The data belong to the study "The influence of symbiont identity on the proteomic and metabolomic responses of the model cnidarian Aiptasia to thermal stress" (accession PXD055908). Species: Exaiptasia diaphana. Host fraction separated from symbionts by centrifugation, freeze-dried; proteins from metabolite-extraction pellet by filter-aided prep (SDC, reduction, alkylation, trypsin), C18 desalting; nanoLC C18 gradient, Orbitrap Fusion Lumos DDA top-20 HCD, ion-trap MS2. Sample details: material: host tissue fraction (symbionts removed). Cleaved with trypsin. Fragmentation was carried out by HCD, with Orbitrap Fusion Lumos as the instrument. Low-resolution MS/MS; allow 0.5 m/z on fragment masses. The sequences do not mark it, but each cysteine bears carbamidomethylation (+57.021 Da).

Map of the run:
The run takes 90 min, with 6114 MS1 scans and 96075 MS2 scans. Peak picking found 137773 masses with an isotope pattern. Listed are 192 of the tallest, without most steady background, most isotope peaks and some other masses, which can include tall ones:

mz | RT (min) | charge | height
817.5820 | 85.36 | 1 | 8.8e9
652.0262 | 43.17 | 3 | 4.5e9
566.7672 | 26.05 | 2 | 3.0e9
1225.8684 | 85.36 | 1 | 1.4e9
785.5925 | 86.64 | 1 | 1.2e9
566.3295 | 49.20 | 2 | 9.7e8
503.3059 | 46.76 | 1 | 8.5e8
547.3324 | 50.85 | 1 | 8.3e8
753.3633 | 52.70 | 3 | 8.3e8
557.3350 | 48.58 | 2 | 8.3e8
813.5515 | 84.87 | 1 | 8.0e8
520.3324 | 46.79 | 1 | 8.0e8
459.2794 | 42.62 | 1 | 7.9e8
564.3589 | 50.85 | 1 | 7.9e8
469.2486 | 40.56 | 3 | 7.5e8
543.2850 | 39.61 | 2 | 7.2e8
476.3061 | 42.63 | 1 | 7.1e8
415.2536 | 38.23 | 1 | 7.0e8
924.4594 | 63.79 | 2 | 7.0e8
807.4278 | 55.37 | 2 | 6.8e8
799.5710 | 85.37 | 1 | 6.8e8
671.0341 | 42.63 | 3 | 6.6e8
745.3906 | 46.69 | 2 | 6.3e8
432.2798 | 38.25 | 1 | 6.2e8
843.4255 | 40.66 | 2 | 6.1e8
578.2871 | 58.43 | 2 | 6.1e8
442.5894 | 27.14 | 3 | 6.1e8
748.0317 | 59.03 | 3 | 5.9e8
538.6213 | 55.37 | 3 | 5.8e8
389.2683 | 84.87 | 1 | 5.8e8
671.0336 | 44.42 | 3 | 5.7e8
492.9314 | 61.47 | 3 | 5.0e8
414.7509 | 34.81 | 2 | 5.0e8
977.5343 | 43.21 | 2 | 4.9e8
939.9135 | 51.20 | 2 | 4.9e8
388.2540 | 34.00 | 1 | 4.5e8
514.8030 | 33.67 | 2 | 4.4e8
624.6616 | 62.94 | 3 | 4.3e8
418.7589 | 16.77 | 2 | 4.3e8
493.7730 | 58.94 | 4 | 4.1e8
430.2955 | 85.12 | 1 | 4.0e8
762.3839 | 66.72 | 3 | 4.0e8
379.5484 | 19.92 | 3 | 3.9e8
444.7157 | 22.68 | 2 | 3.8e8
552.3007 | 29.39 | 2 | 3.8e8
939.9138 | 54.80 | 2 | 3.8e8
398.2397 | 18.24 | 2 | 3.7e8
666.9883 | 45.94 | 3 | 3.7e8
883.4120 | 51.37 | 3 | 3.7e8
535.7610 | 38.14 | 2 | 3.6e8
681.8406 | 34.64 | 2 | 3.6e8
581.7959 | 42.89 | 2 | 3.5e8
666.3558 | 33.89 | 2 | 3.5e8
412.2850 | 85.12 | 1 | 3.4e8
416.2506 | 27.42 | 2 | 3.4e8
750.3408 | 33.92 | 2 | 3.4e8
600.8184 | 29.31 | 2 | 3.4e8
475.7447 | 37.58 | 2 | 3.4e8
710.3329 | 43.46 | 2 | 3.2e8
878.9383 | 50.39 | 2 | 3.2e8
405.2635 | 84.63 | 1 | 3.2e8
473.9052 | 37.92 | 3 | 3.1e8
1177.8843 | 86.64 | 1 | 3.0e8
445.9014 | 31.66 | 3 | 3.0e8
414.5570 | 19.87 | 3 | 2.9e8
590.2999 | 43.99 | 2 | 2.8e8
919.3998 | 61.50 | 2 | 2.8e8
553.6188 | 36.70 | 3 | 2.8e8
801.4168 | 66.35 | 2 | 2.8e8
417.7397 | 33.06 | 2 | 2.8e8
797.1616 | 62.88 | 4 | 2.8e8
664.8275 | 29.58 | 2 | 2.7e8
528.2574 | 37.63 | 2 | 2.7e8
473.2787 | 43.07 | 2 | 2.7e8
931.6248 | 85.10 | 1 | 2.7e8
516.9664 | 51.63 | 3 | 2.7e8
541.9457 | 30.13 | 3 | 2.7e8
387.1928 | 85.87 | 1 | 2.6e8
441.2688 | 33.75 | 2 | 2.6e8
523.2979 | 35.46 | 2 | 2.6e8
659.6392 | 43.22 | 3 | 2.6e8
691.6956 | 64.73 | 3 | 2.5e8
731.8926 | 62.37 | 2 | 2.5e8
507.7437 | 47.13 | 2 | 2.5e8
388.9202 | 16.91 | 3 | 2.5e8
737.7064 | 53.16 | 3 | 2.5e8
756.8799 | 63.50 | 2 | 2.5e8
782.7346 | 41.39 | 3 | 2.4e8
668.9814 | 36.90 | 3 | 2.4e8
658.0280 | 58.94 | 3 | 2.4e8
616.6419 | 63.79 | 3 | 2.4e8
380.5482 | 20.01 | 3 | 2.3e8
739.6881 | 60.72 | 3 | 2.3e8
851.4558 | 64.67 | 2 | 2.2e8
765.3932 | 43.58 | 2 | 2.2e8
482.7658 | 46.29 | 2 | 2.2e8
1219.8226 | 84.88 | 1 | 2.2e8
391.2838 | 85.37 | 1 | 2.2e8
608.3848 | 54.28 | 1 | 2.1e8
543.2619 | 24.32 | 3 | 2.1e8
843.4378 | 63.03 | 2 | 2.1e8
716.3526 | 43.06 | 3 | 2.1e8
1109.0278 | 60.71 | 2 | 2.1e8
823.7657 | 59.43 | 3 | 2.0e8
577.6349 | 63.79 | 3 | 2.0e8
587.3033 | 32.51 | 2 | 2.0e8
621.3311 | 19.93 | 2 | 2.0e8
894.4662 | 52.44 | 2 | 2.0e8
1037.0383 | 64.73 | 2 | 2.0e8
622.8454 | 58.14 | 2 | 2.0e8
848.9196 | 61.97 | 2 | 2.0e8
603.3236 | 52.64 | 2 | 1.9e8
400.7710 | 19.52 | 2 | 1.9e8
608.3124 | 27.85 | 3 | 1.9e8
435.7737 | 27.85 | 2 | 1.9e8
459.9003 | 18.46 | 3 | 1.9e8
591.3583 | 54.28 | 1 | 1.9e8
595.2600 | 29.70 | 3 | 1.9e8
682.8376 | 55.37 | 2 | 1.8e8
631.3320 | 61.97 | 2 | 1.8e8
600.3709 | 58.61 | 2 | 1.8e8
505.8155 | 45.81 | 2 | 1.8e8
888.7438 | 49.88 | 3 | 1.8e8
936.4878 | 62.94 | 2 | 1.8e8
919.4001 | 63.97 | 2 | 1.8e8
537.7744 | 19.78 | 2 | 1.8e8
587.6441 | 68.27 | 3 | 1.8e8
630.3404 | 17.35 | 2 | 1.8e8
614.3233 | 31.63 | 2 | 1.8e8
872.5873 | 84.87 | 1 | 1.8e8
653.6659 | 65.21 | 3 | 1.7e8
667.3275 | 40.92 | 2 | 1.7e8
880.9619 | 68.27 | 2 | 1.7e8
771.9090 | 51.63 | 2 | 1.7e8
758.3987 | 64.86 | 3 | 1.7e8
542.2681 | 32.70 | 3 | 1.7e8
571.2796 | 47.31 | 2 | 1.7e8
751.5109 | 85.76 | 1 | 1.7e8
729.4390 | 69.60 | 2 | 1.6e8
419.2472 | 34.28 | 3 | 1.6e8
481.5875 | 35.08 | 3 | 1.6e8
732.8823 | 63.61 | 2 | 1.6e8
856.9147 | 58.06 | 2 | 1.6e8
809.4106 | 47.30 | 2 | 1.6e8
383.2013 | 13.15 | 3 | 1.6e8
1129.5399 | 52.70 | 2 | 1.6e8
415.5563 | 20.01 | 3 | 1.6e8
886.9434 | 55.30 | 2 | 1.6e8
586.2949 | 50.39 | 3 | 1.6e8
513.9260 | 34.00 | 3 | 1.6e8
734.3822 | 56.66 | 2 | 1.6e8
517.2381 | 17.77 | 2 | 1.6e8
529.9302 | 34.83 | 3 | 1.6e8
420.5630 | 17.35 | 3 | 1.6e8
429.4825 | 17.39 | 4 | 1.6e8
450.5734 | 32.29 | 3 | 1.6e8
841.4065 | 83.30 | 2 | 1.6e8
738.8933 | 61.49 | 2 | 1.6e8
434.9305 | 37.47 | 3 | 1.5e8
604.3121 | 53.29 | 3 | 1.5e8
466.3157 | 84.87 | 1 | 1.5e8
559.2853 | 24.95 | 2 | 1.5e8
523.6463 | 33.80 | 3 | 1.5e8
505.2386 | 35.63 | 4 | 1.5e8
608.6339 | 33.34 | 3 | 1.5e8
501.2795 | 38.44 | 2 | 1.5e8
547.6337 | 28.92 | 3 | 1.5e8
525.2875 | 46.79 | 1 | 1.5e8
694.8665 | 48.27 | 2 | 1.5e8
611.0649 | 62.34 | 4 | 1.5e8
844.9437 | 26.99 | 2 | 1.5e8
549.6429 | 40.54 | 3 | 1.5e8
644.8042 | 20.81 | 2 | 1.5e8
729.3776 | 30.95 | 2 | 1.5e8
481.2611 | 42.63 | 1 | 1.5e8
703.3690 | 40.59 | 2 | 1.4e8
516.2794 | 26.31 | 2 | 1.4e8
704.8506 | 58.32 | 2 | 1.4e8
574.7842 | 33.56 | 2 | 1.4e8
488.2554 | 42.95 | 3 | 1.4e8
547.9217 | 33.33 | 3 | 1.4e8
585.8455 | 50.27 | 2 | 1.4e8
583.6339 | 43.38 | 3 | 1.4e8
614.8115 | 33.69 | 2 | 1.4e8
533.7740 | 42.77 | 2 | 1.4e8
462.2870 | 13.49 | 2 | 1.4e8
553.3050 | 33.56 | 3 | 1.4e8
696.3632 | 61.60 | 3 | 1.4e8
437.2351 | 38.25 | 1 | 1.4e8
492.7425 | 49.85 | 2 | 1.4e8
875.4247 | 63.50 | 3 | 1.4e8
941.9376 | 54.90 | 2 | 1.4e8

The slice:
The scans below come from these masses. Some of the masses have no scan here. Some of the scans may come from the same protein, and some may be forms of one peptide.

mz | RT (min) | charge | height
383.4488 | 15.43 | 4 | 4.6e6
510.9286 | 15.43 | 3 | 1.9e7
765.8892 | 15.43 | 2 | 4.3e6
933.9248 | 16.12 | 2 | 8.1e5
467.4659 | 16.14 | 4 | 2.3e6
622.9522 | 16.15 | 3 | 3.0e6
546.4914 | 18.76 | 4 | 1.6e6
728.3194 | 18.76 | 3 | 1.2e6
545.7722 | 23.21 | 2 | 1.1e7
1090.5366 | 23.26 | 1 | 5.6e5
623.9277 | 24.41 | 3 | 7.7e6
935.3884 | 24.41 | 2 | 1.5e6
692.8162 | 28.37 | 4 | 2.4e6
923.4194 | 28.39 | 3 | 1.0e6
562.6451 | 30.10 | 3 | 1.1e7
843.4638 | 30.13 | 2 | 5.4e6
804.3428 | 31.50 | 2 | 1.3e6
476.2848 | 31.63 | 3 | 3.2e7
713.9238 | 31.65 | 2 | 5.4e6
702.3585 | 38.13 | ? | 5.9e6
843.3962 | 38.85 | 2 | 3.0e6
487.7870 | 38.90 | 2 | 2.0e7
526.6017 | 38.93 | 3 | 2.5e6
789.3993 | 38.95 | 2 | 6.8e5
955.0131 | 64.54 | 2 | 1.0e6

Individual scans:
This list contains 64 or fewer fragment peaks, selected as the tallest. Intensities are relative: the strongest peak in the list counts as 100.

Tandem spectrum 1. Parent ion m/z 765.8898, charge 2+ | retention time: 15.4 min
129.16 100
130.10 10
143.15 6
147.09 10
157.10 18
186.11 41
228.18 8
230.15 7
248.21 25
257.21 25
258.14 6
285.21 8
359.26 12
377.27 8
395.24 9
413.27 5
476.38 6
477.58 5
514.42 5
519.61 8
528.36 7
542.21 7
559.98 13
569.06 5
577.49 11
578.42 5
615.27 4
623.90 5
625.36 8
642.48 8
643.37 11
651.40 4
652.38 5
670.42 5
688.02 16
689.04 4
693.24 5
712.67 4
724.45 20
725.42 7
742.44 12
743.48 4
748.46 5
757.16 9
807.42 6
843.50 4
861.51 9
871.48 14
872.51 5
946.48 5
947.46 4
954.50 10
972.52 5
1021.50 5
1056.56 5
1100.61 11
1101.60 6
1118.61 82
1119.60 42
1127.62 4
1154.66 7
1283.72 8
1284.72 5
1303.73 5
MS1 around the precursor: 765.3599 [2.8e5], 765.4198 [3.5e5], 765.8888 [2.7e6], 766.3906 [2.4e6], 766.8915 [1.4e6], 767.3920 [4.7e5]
Proposed peptide: GVAGKPCHFTVETK (99%)
Source protein: Calponin-homology (CH) domain-containing protein (A0A913WYH0)
Labelled peaks: y1 147.09 | y2 248.21 | y3 377.27 | y4 476.38 | y5 577.49 | y6 724.45 | y7 861.51 | y8 1021.50 | y9 1118.61 | y9++ 559.98 | y10++ 623.90 | y11 1303.73 | y12++ 688.02 | b2 157.10 | b3 228.18 | b4 285.21 | b5 413.27 | b7 670.42 | b8 807.42 | b9 954.50 | b11 1154.66 | b12 1283.72 | y2-H2O 230.15 | y3-H2O 359.26 | y7-H2O 843.50 | y9-H2O 1100.61 | y11-H2O++ 643.37 | b5-H2O 395.24 | a2 129.16 | a4 257.21 | b12++ or a7 642.48 | precursor-H2O++ 757.16 | y5 isotope 578.42 | y6 isotope 725.42 | y9 isotope 1119.60 | b12 isotope 1284.72

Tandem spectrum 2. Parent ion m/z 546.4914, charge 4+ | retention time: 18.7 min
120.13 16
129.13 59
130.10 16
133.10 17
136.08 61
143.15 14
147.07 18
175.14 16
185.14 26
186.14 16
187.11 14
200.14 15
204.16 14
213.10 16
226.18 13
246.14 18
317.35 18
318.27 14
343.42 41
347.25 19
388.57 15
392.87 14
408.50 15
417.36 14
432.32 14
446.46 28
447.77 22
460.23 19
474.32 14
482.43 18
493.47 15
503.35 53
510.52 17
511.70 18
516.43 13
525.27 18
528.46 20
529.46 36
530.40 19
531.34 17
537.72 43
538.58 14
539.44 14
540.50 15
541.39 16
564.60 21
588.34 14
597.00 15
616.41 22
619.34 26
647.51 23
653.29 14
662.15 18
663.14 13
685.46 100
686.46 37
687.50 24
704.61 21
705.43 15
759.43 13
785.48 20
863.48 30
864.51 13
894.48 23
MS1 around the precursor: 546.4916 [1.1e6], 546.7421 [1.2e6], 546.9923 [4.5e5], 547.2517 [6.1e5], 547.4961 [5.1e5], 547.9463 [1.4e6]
Proposed peptide: DNDDHTYSCQYVPQKQGK (99%)
Source protein: Calponin-homology (CH) domain-containing protein (A0A913WYH0)
Labelled peaks: y1 147.07 | y2 204.16 | y5 588.34 | y6 685.46 | y6++ 343.42 | y11++ 662.15 | y1-H2O 129.13 | b2-NH3 213.10 | y4 or b4 460.23 | Y immonium 136.08 | y6 isotope 686.46

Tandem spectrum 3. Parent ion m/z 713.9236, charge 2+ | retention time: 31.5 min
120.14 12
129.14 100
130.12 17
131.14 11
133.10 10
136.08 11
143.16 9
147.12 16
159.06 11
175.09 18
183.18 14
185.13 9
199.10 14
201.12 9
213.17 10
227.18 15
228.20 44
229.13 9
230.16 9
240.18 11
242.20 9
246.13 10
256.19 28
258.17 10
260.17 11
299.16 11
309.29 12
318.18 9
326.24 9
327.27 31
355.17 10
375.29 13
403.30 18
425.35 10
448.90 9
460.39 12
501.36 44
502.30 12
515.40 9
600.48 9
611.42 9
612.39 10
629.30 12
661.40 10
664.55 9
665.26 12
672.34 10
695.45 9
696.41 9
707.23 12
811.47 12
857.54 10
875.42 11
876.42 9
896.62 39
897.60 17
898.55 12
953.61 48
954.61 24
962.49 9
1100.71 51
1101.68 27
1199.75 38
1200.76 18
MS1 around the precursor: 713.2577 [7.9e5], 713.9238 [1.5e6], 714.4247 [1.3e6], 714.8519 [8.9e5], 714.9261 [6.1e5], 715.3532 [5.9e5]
Proposed peptide: VKVFGPGIQPTGVK (99%)
Source protein: Calponin-homology (CH) domain-containing protein (A0A913WYH0)
Labelled peaks: y1 147.12 | y2 246.13 | y5 501.36 | y6 629.30 | y9 896.62 | y9++ 448.90 | y10 953.61 | y11 1100.71 | y12 1199.75 | y13++ 664.55 | b2 228.20 | b3 327.27 | y1-H2O 129.14 | y6-NH3 612.39 | b3-H2O 309.29 | a6 or y12++ 600.48 | b6-NH3 or y6-H2O 611.42 | F immonium 120.14 | y5 isotope 502.30 | y9 isotope 897.60 | y10 isotope 954.61 | y11 isotope 1101.68 | y12 isotope 1200.76

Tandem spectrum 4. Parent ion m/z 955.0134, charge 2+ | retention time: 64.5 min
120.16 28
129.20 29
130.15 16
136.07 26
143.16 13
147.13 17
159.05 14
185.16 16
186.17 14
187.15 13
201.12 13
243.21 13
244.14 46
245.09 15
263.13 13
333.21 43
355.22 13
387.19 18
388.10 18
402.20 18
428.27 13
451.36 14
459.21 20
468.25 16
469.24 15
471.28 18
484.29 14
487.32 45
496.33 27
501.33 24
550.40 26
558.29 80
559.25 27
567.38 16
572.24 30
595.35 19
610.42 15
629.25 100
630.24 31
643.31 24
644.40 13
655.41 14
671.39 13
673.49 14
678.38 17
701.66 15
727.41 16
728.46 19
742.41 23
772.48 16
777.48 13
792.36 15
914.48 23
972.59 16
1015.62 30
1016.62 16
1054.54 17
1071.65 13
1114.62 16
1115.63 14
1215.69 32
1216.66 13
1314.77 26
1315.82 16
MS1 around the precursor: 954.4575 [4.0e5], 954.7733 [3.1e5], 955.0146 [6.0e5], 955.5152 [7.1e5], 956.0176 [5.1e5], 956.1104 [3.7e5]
Proposed peptide: FGQYVVTVTWSAVQVPK (99%)
Source protein: Calponin-homology (CH) domain-containing protein (A0A913WYH0)
Labelled peaks: y1 147.13 | y2 244.14 | y4 471.28 | y7 728.46 | y8 914.48 | y9 1015.62 | y10 1114.62 | y10++ 558.29 | y11 1215.69 | y12 1314.77 | b3 333.21 | b4 496.33 | b5 595.35 | y1-H2O 129.20 | b7-H2O 777.48 | a4 468.25 | a5 567.38 | Y immonium 136.07 | W immonium 159.05 | y9 isotope 1016.62 | y10 isotope 1115.63 | y11 isotope 1216.66 | y12 isotope 1315.82

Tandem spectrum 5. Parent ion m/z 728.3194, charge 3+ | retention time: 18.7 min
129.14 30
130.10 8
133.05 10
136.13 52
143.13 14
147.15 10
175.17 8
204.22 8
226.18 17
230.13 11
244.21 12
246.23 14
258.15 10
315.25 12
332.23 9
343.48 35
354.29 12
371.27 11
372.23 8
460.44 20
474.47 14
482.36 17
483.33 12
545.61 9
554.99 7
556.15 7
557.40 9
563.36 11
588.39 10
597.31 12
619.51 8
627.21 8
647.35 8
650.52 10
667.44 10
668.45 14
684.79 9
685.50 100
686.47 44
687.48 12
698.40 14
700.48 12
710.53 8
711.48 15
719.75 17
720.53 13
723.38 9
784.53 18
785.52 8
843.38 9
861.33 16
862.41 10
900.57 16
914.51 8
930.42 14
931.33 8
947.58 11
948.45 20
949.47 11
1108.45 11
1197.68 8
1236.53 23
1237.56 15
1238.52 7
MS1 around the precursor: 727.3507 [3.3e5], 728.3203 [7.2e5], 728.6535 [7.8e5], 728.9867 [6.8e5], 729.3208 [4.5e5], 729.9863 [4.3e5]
Same neutral mass as scan 2, at another charge and at about the same time. The peaks in common include scan 2's y1, y2, y5, y6 and y6++.
Proposed peptide: DNDDHTYSCQYVPQKQGK (99%)
Source protein: Calponin-homology (CH) domain-containing protein (A0A913WYH0)
Labelled peaks: y1 147.15 | y2 204.22 | y3 332.23 | y4 460.44 | y5 588.39 | y6 685.50 | y6++ 343.48 | y7 784.53 | y8 947.58 | y8++ 474.47 | b2 230.13 | b5 597.31 | b6 698.40 | b7 861.33 | b8 948.45 | b9 1108.45 | b9++ 554.99 | b10 1236.53 | b11++ 700.48 | y1-H2O 129.14 | y3-NH3 315.25 | y6-NH3 668.45 | b7-H2O 843.38 | b8-H2O 930.42 | Y immonium 136.13 | y6 isotope 686.47 | y7 isotope 785.52 | b8-H2O isotope 931.33 | b8 isotope 949.47 | b10 isotope 1237.56

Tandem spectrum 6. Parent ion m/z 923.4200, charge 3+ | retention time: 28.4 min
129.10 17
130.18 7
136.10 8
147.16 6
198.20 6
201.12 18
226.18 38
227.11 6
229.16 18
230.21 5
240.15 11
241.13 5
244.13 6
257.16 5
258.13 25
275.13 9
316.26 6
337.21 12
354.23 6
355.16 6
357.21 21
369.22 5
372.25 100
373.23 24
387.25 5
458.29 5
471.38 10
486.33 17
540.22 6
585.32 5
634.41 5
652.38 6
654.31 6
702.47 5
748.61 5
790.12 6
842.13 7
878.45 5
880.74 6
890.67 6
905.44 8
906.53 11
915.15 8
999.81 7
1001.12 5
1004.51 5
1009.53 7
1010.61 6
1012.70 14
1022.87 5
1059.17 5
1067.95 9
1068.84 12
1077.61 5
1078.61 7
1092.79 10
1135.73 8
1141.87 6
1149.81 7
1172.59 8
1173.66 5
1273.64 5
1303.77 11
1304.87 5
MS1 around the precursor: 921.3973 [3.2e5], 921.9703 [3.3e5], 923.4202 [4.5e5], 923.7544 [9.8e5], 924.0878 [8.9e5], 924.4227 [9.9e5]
Proposed peptide: VEQEVSVKDNDDHTYSCQYVPQK (99%)
Source protein: Calponin-homology (CH) domain-containing protein (A0A913WYH0)
Labelled peaks: y1 147.16 | y2 275.13 | y3 372.25 | y4 471.38 | y5 634.41 | y8 1009.53 | y9 1172.59 | y10 1273.64 | y18++ 1092.79 | b2 229.16 | b3 357.21 | b4 486.33 | b5 585.32 | b13++ 748.61 | b18++ 1067.95 | y1-H2O 129.10 | y2-H2O 257.16 | y2-NH3 258.13 | y3-H2O 354.23 | y7-NH3 905.44 | b6-H2O 654.31 | b16-H2O++ 915.15 | a2 201.12 | a4 458.29 | Y immonium 136.10 | y3 isotope 373.23 | y9 isotope 1173.66

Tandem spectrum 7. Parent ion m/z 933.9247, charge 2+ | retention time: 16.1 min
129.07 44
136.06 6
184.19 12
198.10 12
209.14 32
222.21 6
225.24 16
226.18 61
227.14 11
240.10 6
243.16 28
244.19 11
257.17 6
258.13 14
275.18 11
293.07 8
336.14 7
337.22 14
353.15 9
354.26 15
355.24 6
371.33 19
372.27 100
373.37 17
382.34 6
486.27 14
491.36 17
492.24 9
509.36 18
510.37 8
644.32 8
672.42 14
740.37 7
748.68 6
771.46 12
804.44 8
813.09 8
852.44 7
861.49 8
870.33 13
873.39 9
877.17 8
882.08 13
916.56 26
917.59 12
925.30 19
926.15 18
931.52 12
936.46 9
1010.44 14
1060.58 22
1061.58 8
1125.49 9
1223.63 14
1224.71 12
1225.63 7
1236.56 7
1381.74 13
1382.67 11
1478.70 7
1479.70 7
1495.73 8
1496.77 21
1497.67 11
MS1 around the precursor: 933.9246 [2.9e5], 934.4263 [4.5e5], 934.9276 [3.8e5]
Proposed peptide: NKQDGTYECVYHPQK (99%)
Source protein: Calponin-homology (CH) domain-containing protein (A0A913WYH0)
Labelled peaks: y2 275.18 | y3 372.27 | y4 509.36 | y5 672.42 | y6 771.46 | y7 931.52 | y8 1060.58 | y9 1223.63 | y11 1381.74 | y12 1496.77 | y13++ 813.09 | y14++ 877.17 | b2 243.16 | b3 371.33 | b4 486.27 | b6 644.32 | b8 936.46 | b12 1495.73 | y1-H2O 129.07 | y2-H2O 257.17 | y2-NH3 258.13 | y4-H2O 491.36 | y12-NH3 1479.70 | b2-H2O 225.24 | b2-NH3 226.18 | b3-H2O 353.15 | b3-NH3 or y3-H2O 354.26 | precursor-H2O++ 925.30 | Y immonium 136.06 | y3 isotope 373.37 | y8 isotope 1061.58 | y9 isotope 1224.71 | y11 isotope 1382.67 | y12 isotope 1497.67

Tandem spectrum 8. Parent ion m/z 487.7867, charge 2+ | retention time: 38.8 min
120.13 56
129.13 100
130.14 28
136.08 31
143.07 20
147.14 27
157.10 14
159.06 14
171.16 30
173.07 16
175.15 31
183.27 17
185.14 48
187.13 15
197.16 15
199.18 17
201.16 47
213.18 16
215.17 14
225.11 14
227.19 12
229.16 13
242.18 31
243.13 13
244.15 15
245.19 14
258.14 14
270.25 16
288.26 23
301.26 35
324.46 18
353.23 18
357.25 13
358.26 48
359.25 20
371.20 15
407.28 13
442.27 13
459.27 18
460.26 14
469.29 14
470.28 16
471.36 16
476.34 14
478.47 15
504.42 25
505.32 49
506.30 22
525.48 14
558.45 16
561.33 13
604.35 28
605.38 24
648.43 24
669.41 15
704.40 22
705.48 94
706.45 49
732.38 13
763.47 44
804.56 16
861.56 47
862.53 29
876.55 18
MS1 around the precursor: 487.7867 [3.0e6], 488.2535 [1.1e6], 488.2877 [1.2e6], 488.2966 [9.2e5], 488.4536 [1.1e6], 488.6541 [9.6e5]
Proposed peptide: LGVTVFGPGK (99%)
Source protein: Calponin-homology (CH) domain-containing protein (A0A913WYH0)
Labelled peaks: y1 147.14 | y3 301.26 | y4 358.26 | y5 505.32 | y6 604.35 | y7 705.48 | y8 804.56 | y9 861.56 | b2 171.16 | b3 270.25 | b4 371.20 | b5 470.28 | y1-H2O 129.13 | y2-NH3 187.13 | b4-H2O 353.23 | a2 143.07 | a3 242.18 | F immonium 120.13 | y5 isotope 506.30 | y7 isotope 706.45 | y9 isotope 862.53

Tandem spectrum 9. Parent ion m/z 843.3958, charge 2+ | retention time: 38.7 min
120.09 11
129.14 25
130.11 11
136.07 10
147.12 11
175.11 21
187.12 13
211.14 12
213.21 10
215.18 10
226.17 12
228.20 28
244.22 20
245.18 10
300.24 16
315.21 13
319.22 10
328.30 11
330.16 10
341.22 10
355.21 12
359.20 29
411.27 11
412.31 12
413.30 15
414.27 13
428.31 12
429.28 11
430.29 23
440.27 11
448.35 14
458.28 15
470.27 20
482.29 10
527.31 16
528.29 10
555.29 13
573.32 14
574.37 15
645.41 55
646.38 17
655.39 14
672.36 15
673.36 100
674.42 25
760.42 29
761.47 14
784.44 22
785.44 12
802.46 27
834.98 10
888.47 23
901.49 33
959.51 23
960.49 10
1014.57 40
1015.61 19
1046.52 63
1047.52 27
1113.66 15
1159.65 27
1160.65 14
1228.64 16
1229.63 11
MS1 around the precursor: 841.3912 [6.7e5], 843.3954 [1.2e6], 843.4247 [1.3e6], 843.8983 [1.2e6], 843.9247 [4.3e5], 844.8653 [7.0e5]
Proposed peptide: GGEDVDVIVEPQEDGK (99%)
Source protein: Calponin-homology (CH) domain-containing protein (A0A913WYH0)
Labelled peaks: y1 147.12 | y3 319.22 | y4 448.35 | y6 673.36 | y7 802.46 | y8 901.49 | y9 1014.57 | y10 1113.66 | y11 1228.64 | b3 244.22 | b4 359.20 | b5 458.28 | b6 573.32 | b7 672.36 | y1-H2O 129.14 | y7-H2O 784.44 | b3-H2O 226.17 | b4-H2O 341.22 | b5-H2O 440.27 | b6-H2O 555.29 | a5 or y4-H2O 430.29 | y6-H2O or y12-H2O++ 655.39 | y6 isotope 674.42 | y9 isotope 1015.61 | y11 isotope 1229.63

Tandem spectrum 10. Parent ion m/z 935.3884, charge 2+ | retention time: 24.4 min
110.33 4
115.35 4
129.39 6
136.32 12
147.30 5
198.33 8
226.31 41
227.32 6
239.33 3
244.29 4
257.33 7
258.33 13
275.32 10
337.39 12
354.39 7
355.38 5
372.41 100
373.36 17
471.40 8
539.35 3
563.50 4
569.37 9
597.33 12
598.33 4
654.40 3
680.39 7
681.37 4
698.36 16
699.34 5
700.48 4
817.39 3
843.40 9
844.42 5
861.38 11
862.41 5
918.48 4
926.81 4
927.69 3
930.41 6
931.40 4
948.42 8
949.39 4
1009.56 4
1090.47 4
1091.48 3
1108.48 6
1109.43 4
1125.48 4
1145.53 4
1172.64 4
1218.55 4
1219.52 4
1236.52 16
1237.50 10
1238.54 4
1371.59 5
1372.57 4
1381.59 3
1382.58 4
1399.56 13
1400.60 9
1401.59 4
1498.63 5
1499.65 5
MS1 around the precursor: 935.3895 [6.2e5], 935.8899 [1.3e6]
Compared with scan 5, the neutral mass is about 313.17 Da lighter. The peaks in common include scan 5's b5, b6, b7, b8, b9, b10 and y1. Shifted by that mass: that scan's y5 to 275.32 (y2 here), y6 to 372.41 (y3 here), y7 to 471.40 (y4 here).
Proposed peptide: DNDDHTYSCQYVPQK (99%)
Source protein: Calponin-homology (CH) domain-containing protein (A0A913WYH0)
Labelled peaks: y1 147.30 | y2 275.32 | y3 372.41 | y4 471.40 | y8 1009.56 | y9 1172.64 | b5 597.33 | b6 698.36 | b7 861.38 | b8 948.42 | b9 1108.48 | b10 1236.52 | b11 1399.56 | b12 1498.63 | y2-H2O 257.33 | y2-NH3 258.33 | y3-H2O 354.39 | b6-H2O 680.39 | b7-H2O 843.40 | b8-H2O 930.41 | b9-H2O 1090.47 | b10-H2O 1218.55 | b11-H2O 1381.59 | b11-NH3 1382.58 | a5 569.37 | a11 1371.59 | Y immonium 136.32 | y3 isotope 373.36 | b5 isotope 598.33 | b6 isotope 699.34 | b7 isotope 862.41 | b8 isotope 949.39 | b9 isotope 1109.43 | b10 isotope 1237.50 | b11 isotope 1400.60 | b12 isotope 1499.65

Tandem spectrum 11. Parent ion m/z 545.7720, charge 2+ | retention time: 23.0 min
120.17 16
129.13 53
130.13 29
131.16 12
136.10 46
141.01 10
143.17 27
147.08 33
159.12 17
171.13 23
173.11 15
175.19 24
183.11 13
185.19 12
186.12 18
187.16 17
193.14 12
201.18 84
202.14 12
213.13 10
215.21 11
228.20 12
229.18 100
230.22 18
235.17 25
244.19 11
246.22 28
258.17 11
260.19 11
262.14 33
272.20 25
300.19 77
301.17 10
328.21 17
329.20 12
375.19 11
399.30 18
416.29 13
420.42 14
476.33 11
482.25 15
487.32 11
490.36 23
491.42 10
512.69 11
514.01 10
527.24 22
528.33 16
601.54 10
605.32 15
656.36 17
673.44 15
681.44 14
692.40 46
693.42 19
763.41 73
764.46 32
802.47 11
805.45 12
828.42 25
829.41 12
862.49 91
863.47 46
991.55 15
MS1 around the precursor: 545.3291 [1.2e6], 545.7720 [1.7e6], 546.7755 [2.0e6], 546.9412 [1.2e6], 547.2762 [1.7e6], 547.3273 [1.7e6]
Proposed peptide: VEVASDLDSR (99%)
Source protein: Calponin-homology (CH) domain-containing protein (A0A913WYH0)
Labelled peaks: y1 175.19 | y2 262.14 | y4 490.36 | y5 605.32 | y6 692.40 | y7 763.41 | y8 862.49 | y9 991.55 | b2 229.18 | b3 328.21 | b4 399.30 | y2-H2O 244.19 | a2 201.18 | a3 300.19 | y6 isotope 693.42 | y7 isotope 764.46 | y8 isotope 863.47

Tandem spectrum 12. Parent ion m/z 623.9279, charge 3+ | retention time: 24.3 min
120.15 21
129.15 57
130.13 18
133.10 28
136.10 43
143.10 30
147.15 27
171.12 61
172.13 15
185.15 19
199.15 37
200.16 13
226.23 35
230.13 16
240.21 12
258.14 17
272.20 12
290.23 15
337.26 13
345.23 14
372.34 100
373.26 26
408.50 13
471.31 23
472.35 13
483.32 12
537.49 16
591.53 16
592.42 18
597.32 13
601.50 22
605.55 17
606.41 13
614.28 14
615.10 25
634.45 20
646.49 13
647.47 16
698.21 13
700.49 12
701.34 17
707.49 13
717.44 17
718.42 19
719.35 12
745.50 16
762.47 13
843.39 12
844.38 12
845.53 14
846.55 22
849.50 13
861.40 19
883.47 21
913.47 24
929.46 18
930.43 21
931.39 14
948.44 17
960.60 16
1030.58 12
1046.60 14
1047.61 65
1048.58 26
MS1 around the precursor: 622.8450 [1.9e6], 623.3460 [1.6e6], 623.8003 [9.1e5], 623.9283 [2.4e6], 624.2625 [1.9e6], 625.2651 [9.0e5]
The same neutral mass as scan 10, at another charge and at about the same time. Recurring here: scan 10's b5, b7, b8, y1, y3 and y4.
Proposed peptide: DNDDHTYSCQYVPQK (99%)
Source protein: Calponin-homology (CH) domain-containing protein (A0A913WYH0)
Labelled peaks: y1 147.15 | y3 372.34 | y4 471.31 | y5 634.45 | y6 762.47 | b2 230.13 | b3 345.23 | b5 597.32 | b7 861.40 | b8 948.44 | b11++ 700.49 | y1-H2O 129.15 | y6-NH3 745.50 | b7-H2O 843.39 | b8-H2O 930.43 | Y immonium 136.10 | y3 isotope 373.26 | b8-H2O isotope 931.39

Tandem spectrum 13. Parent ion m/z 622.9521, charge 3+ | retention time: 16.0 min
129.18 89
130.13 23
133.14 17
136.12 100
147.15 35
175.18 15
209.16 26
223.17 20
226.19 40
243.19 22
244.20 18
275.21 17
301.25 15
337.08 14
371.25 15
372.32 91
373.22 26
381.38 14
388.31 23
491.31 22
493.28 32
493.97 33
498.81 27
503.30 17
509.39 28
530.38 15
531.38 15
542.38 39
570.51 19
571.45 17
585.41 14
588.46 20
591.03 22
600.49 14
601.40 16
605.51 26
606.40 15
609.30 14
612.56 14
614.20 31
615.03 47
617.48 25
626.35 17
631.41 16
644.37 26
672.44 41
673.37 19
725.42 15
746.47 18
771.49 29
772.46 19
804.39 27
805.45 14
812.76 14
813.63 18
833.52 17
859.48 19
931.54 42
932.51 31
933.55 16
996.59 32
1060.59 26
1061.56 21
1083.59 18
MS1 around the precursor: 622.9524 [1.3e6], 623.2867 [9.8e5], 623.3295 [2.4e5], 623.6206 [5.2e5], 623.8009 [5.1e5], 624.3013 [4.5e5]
The same neutral mass as scan 7, in a different charge state and at about the same time. Recurring here: that scan's b6, y2, y3, y4, y5, y6, y7 and y8.
Proposed peptide: NKQDGTYECVYHPQK (99%)
Source protein: Calponin-homology (CH) domain-containing protein (A0A913WYH0)
Labelled peaks: y1 147.15 | y2 275.21 | y3 372.32 | y4 509.39 | y5 672.44 | y6 771.49 | y7 931.54 | y8 1060.59 | y9++ 612.56 | y13+++ 542.38 | b2 243.19 | b3 371.25 | b6 644.37 | y1-H2O 129.18 | b2-NH3 226.19 | b6-H2O 626.35 | Y immonium 136.12 | y3 isotope 373.22 | y5 isotope 673.37 | y6 isotope 772.46 | y7 isotope 932.51 | y8 isotope 1061.56

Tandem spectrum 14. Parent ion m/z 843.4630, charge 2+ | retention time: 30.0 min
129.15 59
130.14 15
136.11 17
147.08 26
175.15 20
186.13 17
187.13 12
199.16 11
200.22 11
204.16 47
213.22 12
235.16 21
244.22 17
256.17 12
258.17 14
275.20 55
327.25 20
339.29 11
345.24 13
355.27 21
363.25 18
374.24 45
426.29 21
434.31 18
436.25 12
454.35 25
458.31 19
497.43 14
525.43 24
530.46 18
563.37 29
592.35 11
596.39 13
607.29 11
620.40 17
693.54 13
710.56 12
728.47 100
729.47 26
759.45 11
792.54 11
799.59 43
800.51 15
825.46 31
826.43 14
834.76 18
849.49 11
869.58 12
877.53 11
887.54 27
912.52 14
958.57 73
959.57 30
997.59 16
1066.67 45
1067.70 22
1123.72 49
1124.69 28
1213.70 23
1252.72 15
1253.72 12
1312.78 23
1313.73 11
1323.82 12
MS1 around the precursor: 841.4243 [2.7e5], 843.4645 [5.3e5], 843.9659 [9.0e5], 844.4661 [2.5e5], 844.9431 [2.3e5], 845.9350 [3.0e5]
Proposed peptide: KAYAEGPGLAPTGVVAGK (99%)
Source protein: Calponin-homology (CH) domain-containing protein (A0A913WYH0)
Labelled peaks: y1 147.08 | y2 204.16 | y3 275.20 | y4 374.24 | y6 530.46 | y8 728.47 | y9 799.59 | y10 912.52 | y12 1066.67 | y13 1123.72 | y14 1252.72 | y15 1323.82 | b2 200.22 | b3 363.25 | b4 434.31 | b5 563.37 | b6 620.40 | b9 887.54 | b10 958.57 | b13 1213.70 | b14 1312.78 | y1-H2O 129.15 | y2-H2O 186.13 | y3-NH3 258.17 | b3-H2O 345.24 | b9-H2O 869.58 | a6 592.35 | precursor-H2O++ 834.76 | Y immonium 136.11 | y8 isotope 729.47 | y9 isotope 800.51 | b10 isotope 959.57 | y12 isotope 1067.70 | y13 isotope 1124.69 | y14 isotope 1253.72 | b14 isotope 1313.73

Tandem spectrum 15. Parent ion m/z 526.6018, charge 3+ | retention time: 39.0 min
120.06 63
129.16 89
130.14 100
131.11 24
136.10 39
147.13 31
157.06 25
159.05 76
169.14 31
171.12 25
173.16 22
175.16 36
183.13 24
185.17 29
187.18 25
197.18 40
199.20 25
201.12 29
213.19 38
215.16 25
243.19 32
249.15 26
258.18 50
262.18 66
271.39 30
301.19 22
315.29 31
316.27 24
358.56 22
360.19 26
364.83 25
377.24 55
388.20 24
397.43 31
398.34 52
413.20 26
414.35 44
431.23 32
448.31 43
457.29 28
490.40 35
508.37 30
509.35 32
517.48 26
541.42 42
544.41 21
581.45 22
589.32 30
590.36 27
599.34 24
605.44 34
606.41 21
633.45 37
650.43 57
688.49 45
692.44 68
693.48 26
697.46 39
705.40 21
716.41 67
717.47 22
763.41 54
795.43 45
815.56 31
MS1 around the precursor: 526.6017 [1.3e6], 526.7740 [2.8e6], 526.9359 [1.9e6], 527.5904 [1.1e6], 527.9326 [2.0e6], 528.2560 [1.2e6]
Relative to scan 11, this peptide measures about 487.25 Da heavier. Recurring here: that scan's y1, y2, y4, y5, y6 and y7. Shifted by that mass: that scan's b2 to 716.41 (b6 here), b3 to 815.56 (b7 here).
Proposed peptide: SPFRVEVASDLDSR (99%)
Source protein: Calponin-homology (CH) domain-containing protein (A0A913WYH0)
Labelled peaks: y1 175.16 | y2 262.18 | y3 377.24 | y4 490.40 | y5 605.44 | y6 692.44 | y7 763.41 | y12++ 697.46 | b2 185.17 | b6 716.41 | b7 815.56 | y3-NH3 360.19 | a2 or y1-H2O 157.06 | F immonium 120.06 | y6 isotope 693.48 | b6 isotope 717.47

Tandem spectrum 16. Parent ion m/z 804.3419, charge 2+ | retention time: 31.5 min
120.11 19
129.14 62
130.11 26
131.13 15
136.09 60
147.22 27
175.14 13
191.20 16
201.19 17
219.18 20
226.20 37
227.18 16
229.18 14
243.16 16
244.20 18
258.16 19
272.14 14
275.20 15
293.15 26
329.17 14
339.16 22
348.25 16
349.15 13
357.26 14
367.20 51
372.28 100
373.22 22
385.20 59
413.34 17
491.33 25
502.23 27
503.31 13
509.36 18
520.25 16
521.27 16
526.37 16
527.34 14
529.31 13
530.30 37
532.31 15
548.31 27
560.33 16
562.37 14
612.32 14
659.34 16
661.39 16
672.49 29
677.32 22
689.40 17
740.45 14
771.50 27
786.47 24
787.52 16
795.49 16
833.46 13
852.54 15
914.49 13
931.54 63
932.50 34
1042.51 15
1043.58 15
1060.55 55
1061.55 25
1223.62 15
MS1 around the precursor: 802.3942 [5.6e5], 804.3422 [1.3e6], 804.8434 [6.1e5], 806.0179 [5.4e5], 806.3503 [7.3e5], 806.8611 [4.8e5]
Against scan 13, the neutral mass is about 259.17 Da lighter. Recurring here: that scan's y2, y3, y4, y5, y6, y7, y8 and y9++. Moved by the same mass: that scan's b6 to 385.20 (b4 here).
Proposed peptide: (-17.03)-QDGTYECVYHPQK (99%)
Source protein: Calponin-homology (CH) domain-containing protein (A0A913WYH0)
Labelled peaks: y1 147.22 | y2 275.20 | y3 372.28 | y4 509.36 | y5 672.49 | y6 771.50 | y7 931.54 | y8 1060.55 | y9 1223.62 | y9++ 612.32 | b2 227.18 | b4 385.20 | b5 548.31 | b6 677.32 | y1-H2O 129.14 | y4-H2O 491.33 | y7-NH3 914.49 | y8-H2O 1042.51 | b4-H2O 367.20 | b5-H2O 530.30 | b6-H2O 659.34 | a4 357.26 | a5 520.25 | precursor-H2O++ 795.49 | Y immonium 136.09 | y3 isotope 373.22 | y7 isotope 932.50 | y8 isotope 1061.55

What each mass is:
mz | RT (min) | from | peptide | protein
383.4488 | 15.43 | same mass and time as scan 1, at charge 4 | GVAGKPCHFTVETK | Calponin-homology (CH) domain-containing protein (A0A913WYH0)
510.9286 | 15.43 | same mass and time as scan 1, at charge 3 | GVAGKPCHFTVETK | Calponin-homology (CH) domain-containing protein (A0A913WYH0)
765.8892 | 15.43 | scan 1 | GVAGKPCHFTVETK | Calponin-homology (CH) domain-containing protein (A0A913WYH0)
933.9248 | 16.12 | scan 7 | NKQDGTYECVYHPQK | Calponin-homology (CH) domain-containing protein (A0A913WYH0)
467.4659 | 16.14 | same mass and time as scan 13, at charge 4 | NKQDGTYECVYHPQK | Calponin-homology (CH) domain-containing protein (A0A913WYH0)
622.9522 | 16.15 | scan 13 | NKQDGTYECVYHPQK | Calponin-homology (CH) domain-containing protein (A0A913WYH0)
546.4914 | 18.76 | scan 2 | DNDDHTYSCQYVPQKQGK | Calponin-homology (CH) domain-containing protein (A0A913WYH0)
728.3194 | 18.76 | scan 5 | DNDDHTYSCQYVPQKQGK | Calponin-homology (CH) domain-containing protein (A0A913WYH0)
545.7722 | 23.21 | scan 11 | VEVASDLDSR | Calponin-homology (CH) domain-containing protein (A0A913WYH0)
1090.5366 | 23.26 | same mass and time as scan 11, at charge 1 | VEVASDLDSR | Calponin-homology (CH) domain-containing protein (A0A913WYH0)
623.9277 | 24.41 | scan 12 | DNDDHTYSCQYVPQK | Calponin-homology (CH) domain-containing protein (A0A913WYH0)
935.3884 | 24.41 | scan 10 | DNDDHTYSCQYVPQK | Calponin-homology (CH) domain-containing protein (A0A913WYH0)
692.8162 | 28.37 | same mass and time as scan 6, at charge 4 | VEQEVSVKDNDDHTYSCQYVPQK | Calponin-homology (CH) domain-containing protein (A0A913WYH0)
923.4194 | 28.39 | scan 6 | VEQEVSVKDNDDHTYSCQYVPQK | Calponin-homology (CH) domain-containing protein (A0A913WYH0)
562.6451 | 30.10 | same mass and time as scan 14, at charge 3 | KAYAEGPGLAPTGVVAGK | Calponin-homology (CH) domain-containing protein (A0A913WYH0)
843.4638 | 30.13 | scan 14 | KAYAEGPGLAPTGVVAGK | Calponin-homology (CH) domain-containing protein (A0A913WYH0)
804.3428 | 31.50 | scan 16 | (-17.03)-QDGTYECVYHPQK | Calponin-homology (CH) domain-containing protein (A0A913WYH0)
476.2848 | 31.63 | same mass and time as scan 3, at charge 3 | VKVFGPGIQPTGVK | Calponin-homology (CH) domain-containing protein (A0A913WYH0)
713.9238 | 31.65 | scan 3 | VKVFGPGIQPTGVK | Calponin-homology (CH) domain-containing protein (A0A913WYH0)
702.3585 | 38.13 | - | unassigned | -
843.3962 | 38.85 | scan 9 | GGEDVDVIVEPQEDGK | Calponin-homology (CH) domain-containing protein (A0A913WYH0)
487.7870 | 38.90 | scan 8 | LGVTVFGPGK | Calponin-homology (CH) domain-containing protein (A0A913WYH0)
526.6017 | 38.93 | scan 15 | SPFRVEVASDLDSR | Calponin-homology (CH) domain-containing protein (A0A913WYH0)
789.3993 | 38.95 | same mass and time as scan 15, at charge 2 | SPFRVEVASDLDSR | Calponin-homology (CH) domain-containing protein (A0A913WYH0)
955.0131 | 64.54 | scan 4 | FGQYVVTVTWSAVQVPK | Calponin-homology (CH) domain-containing protein (A0A913WYH0)

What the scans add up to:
- Scans 1, 2, 3, 4, 5, 6, 7, 8, 9, 10, 11, 12, 13, 14, 15 and 16: 13 peptides of Calponin-homology (CH) domain-containing protein (A0A913WYH0). These scans cover residues 609-644, 659-690, 715-730, 775-788, 824-855 and 881-894 of its 3233 residues.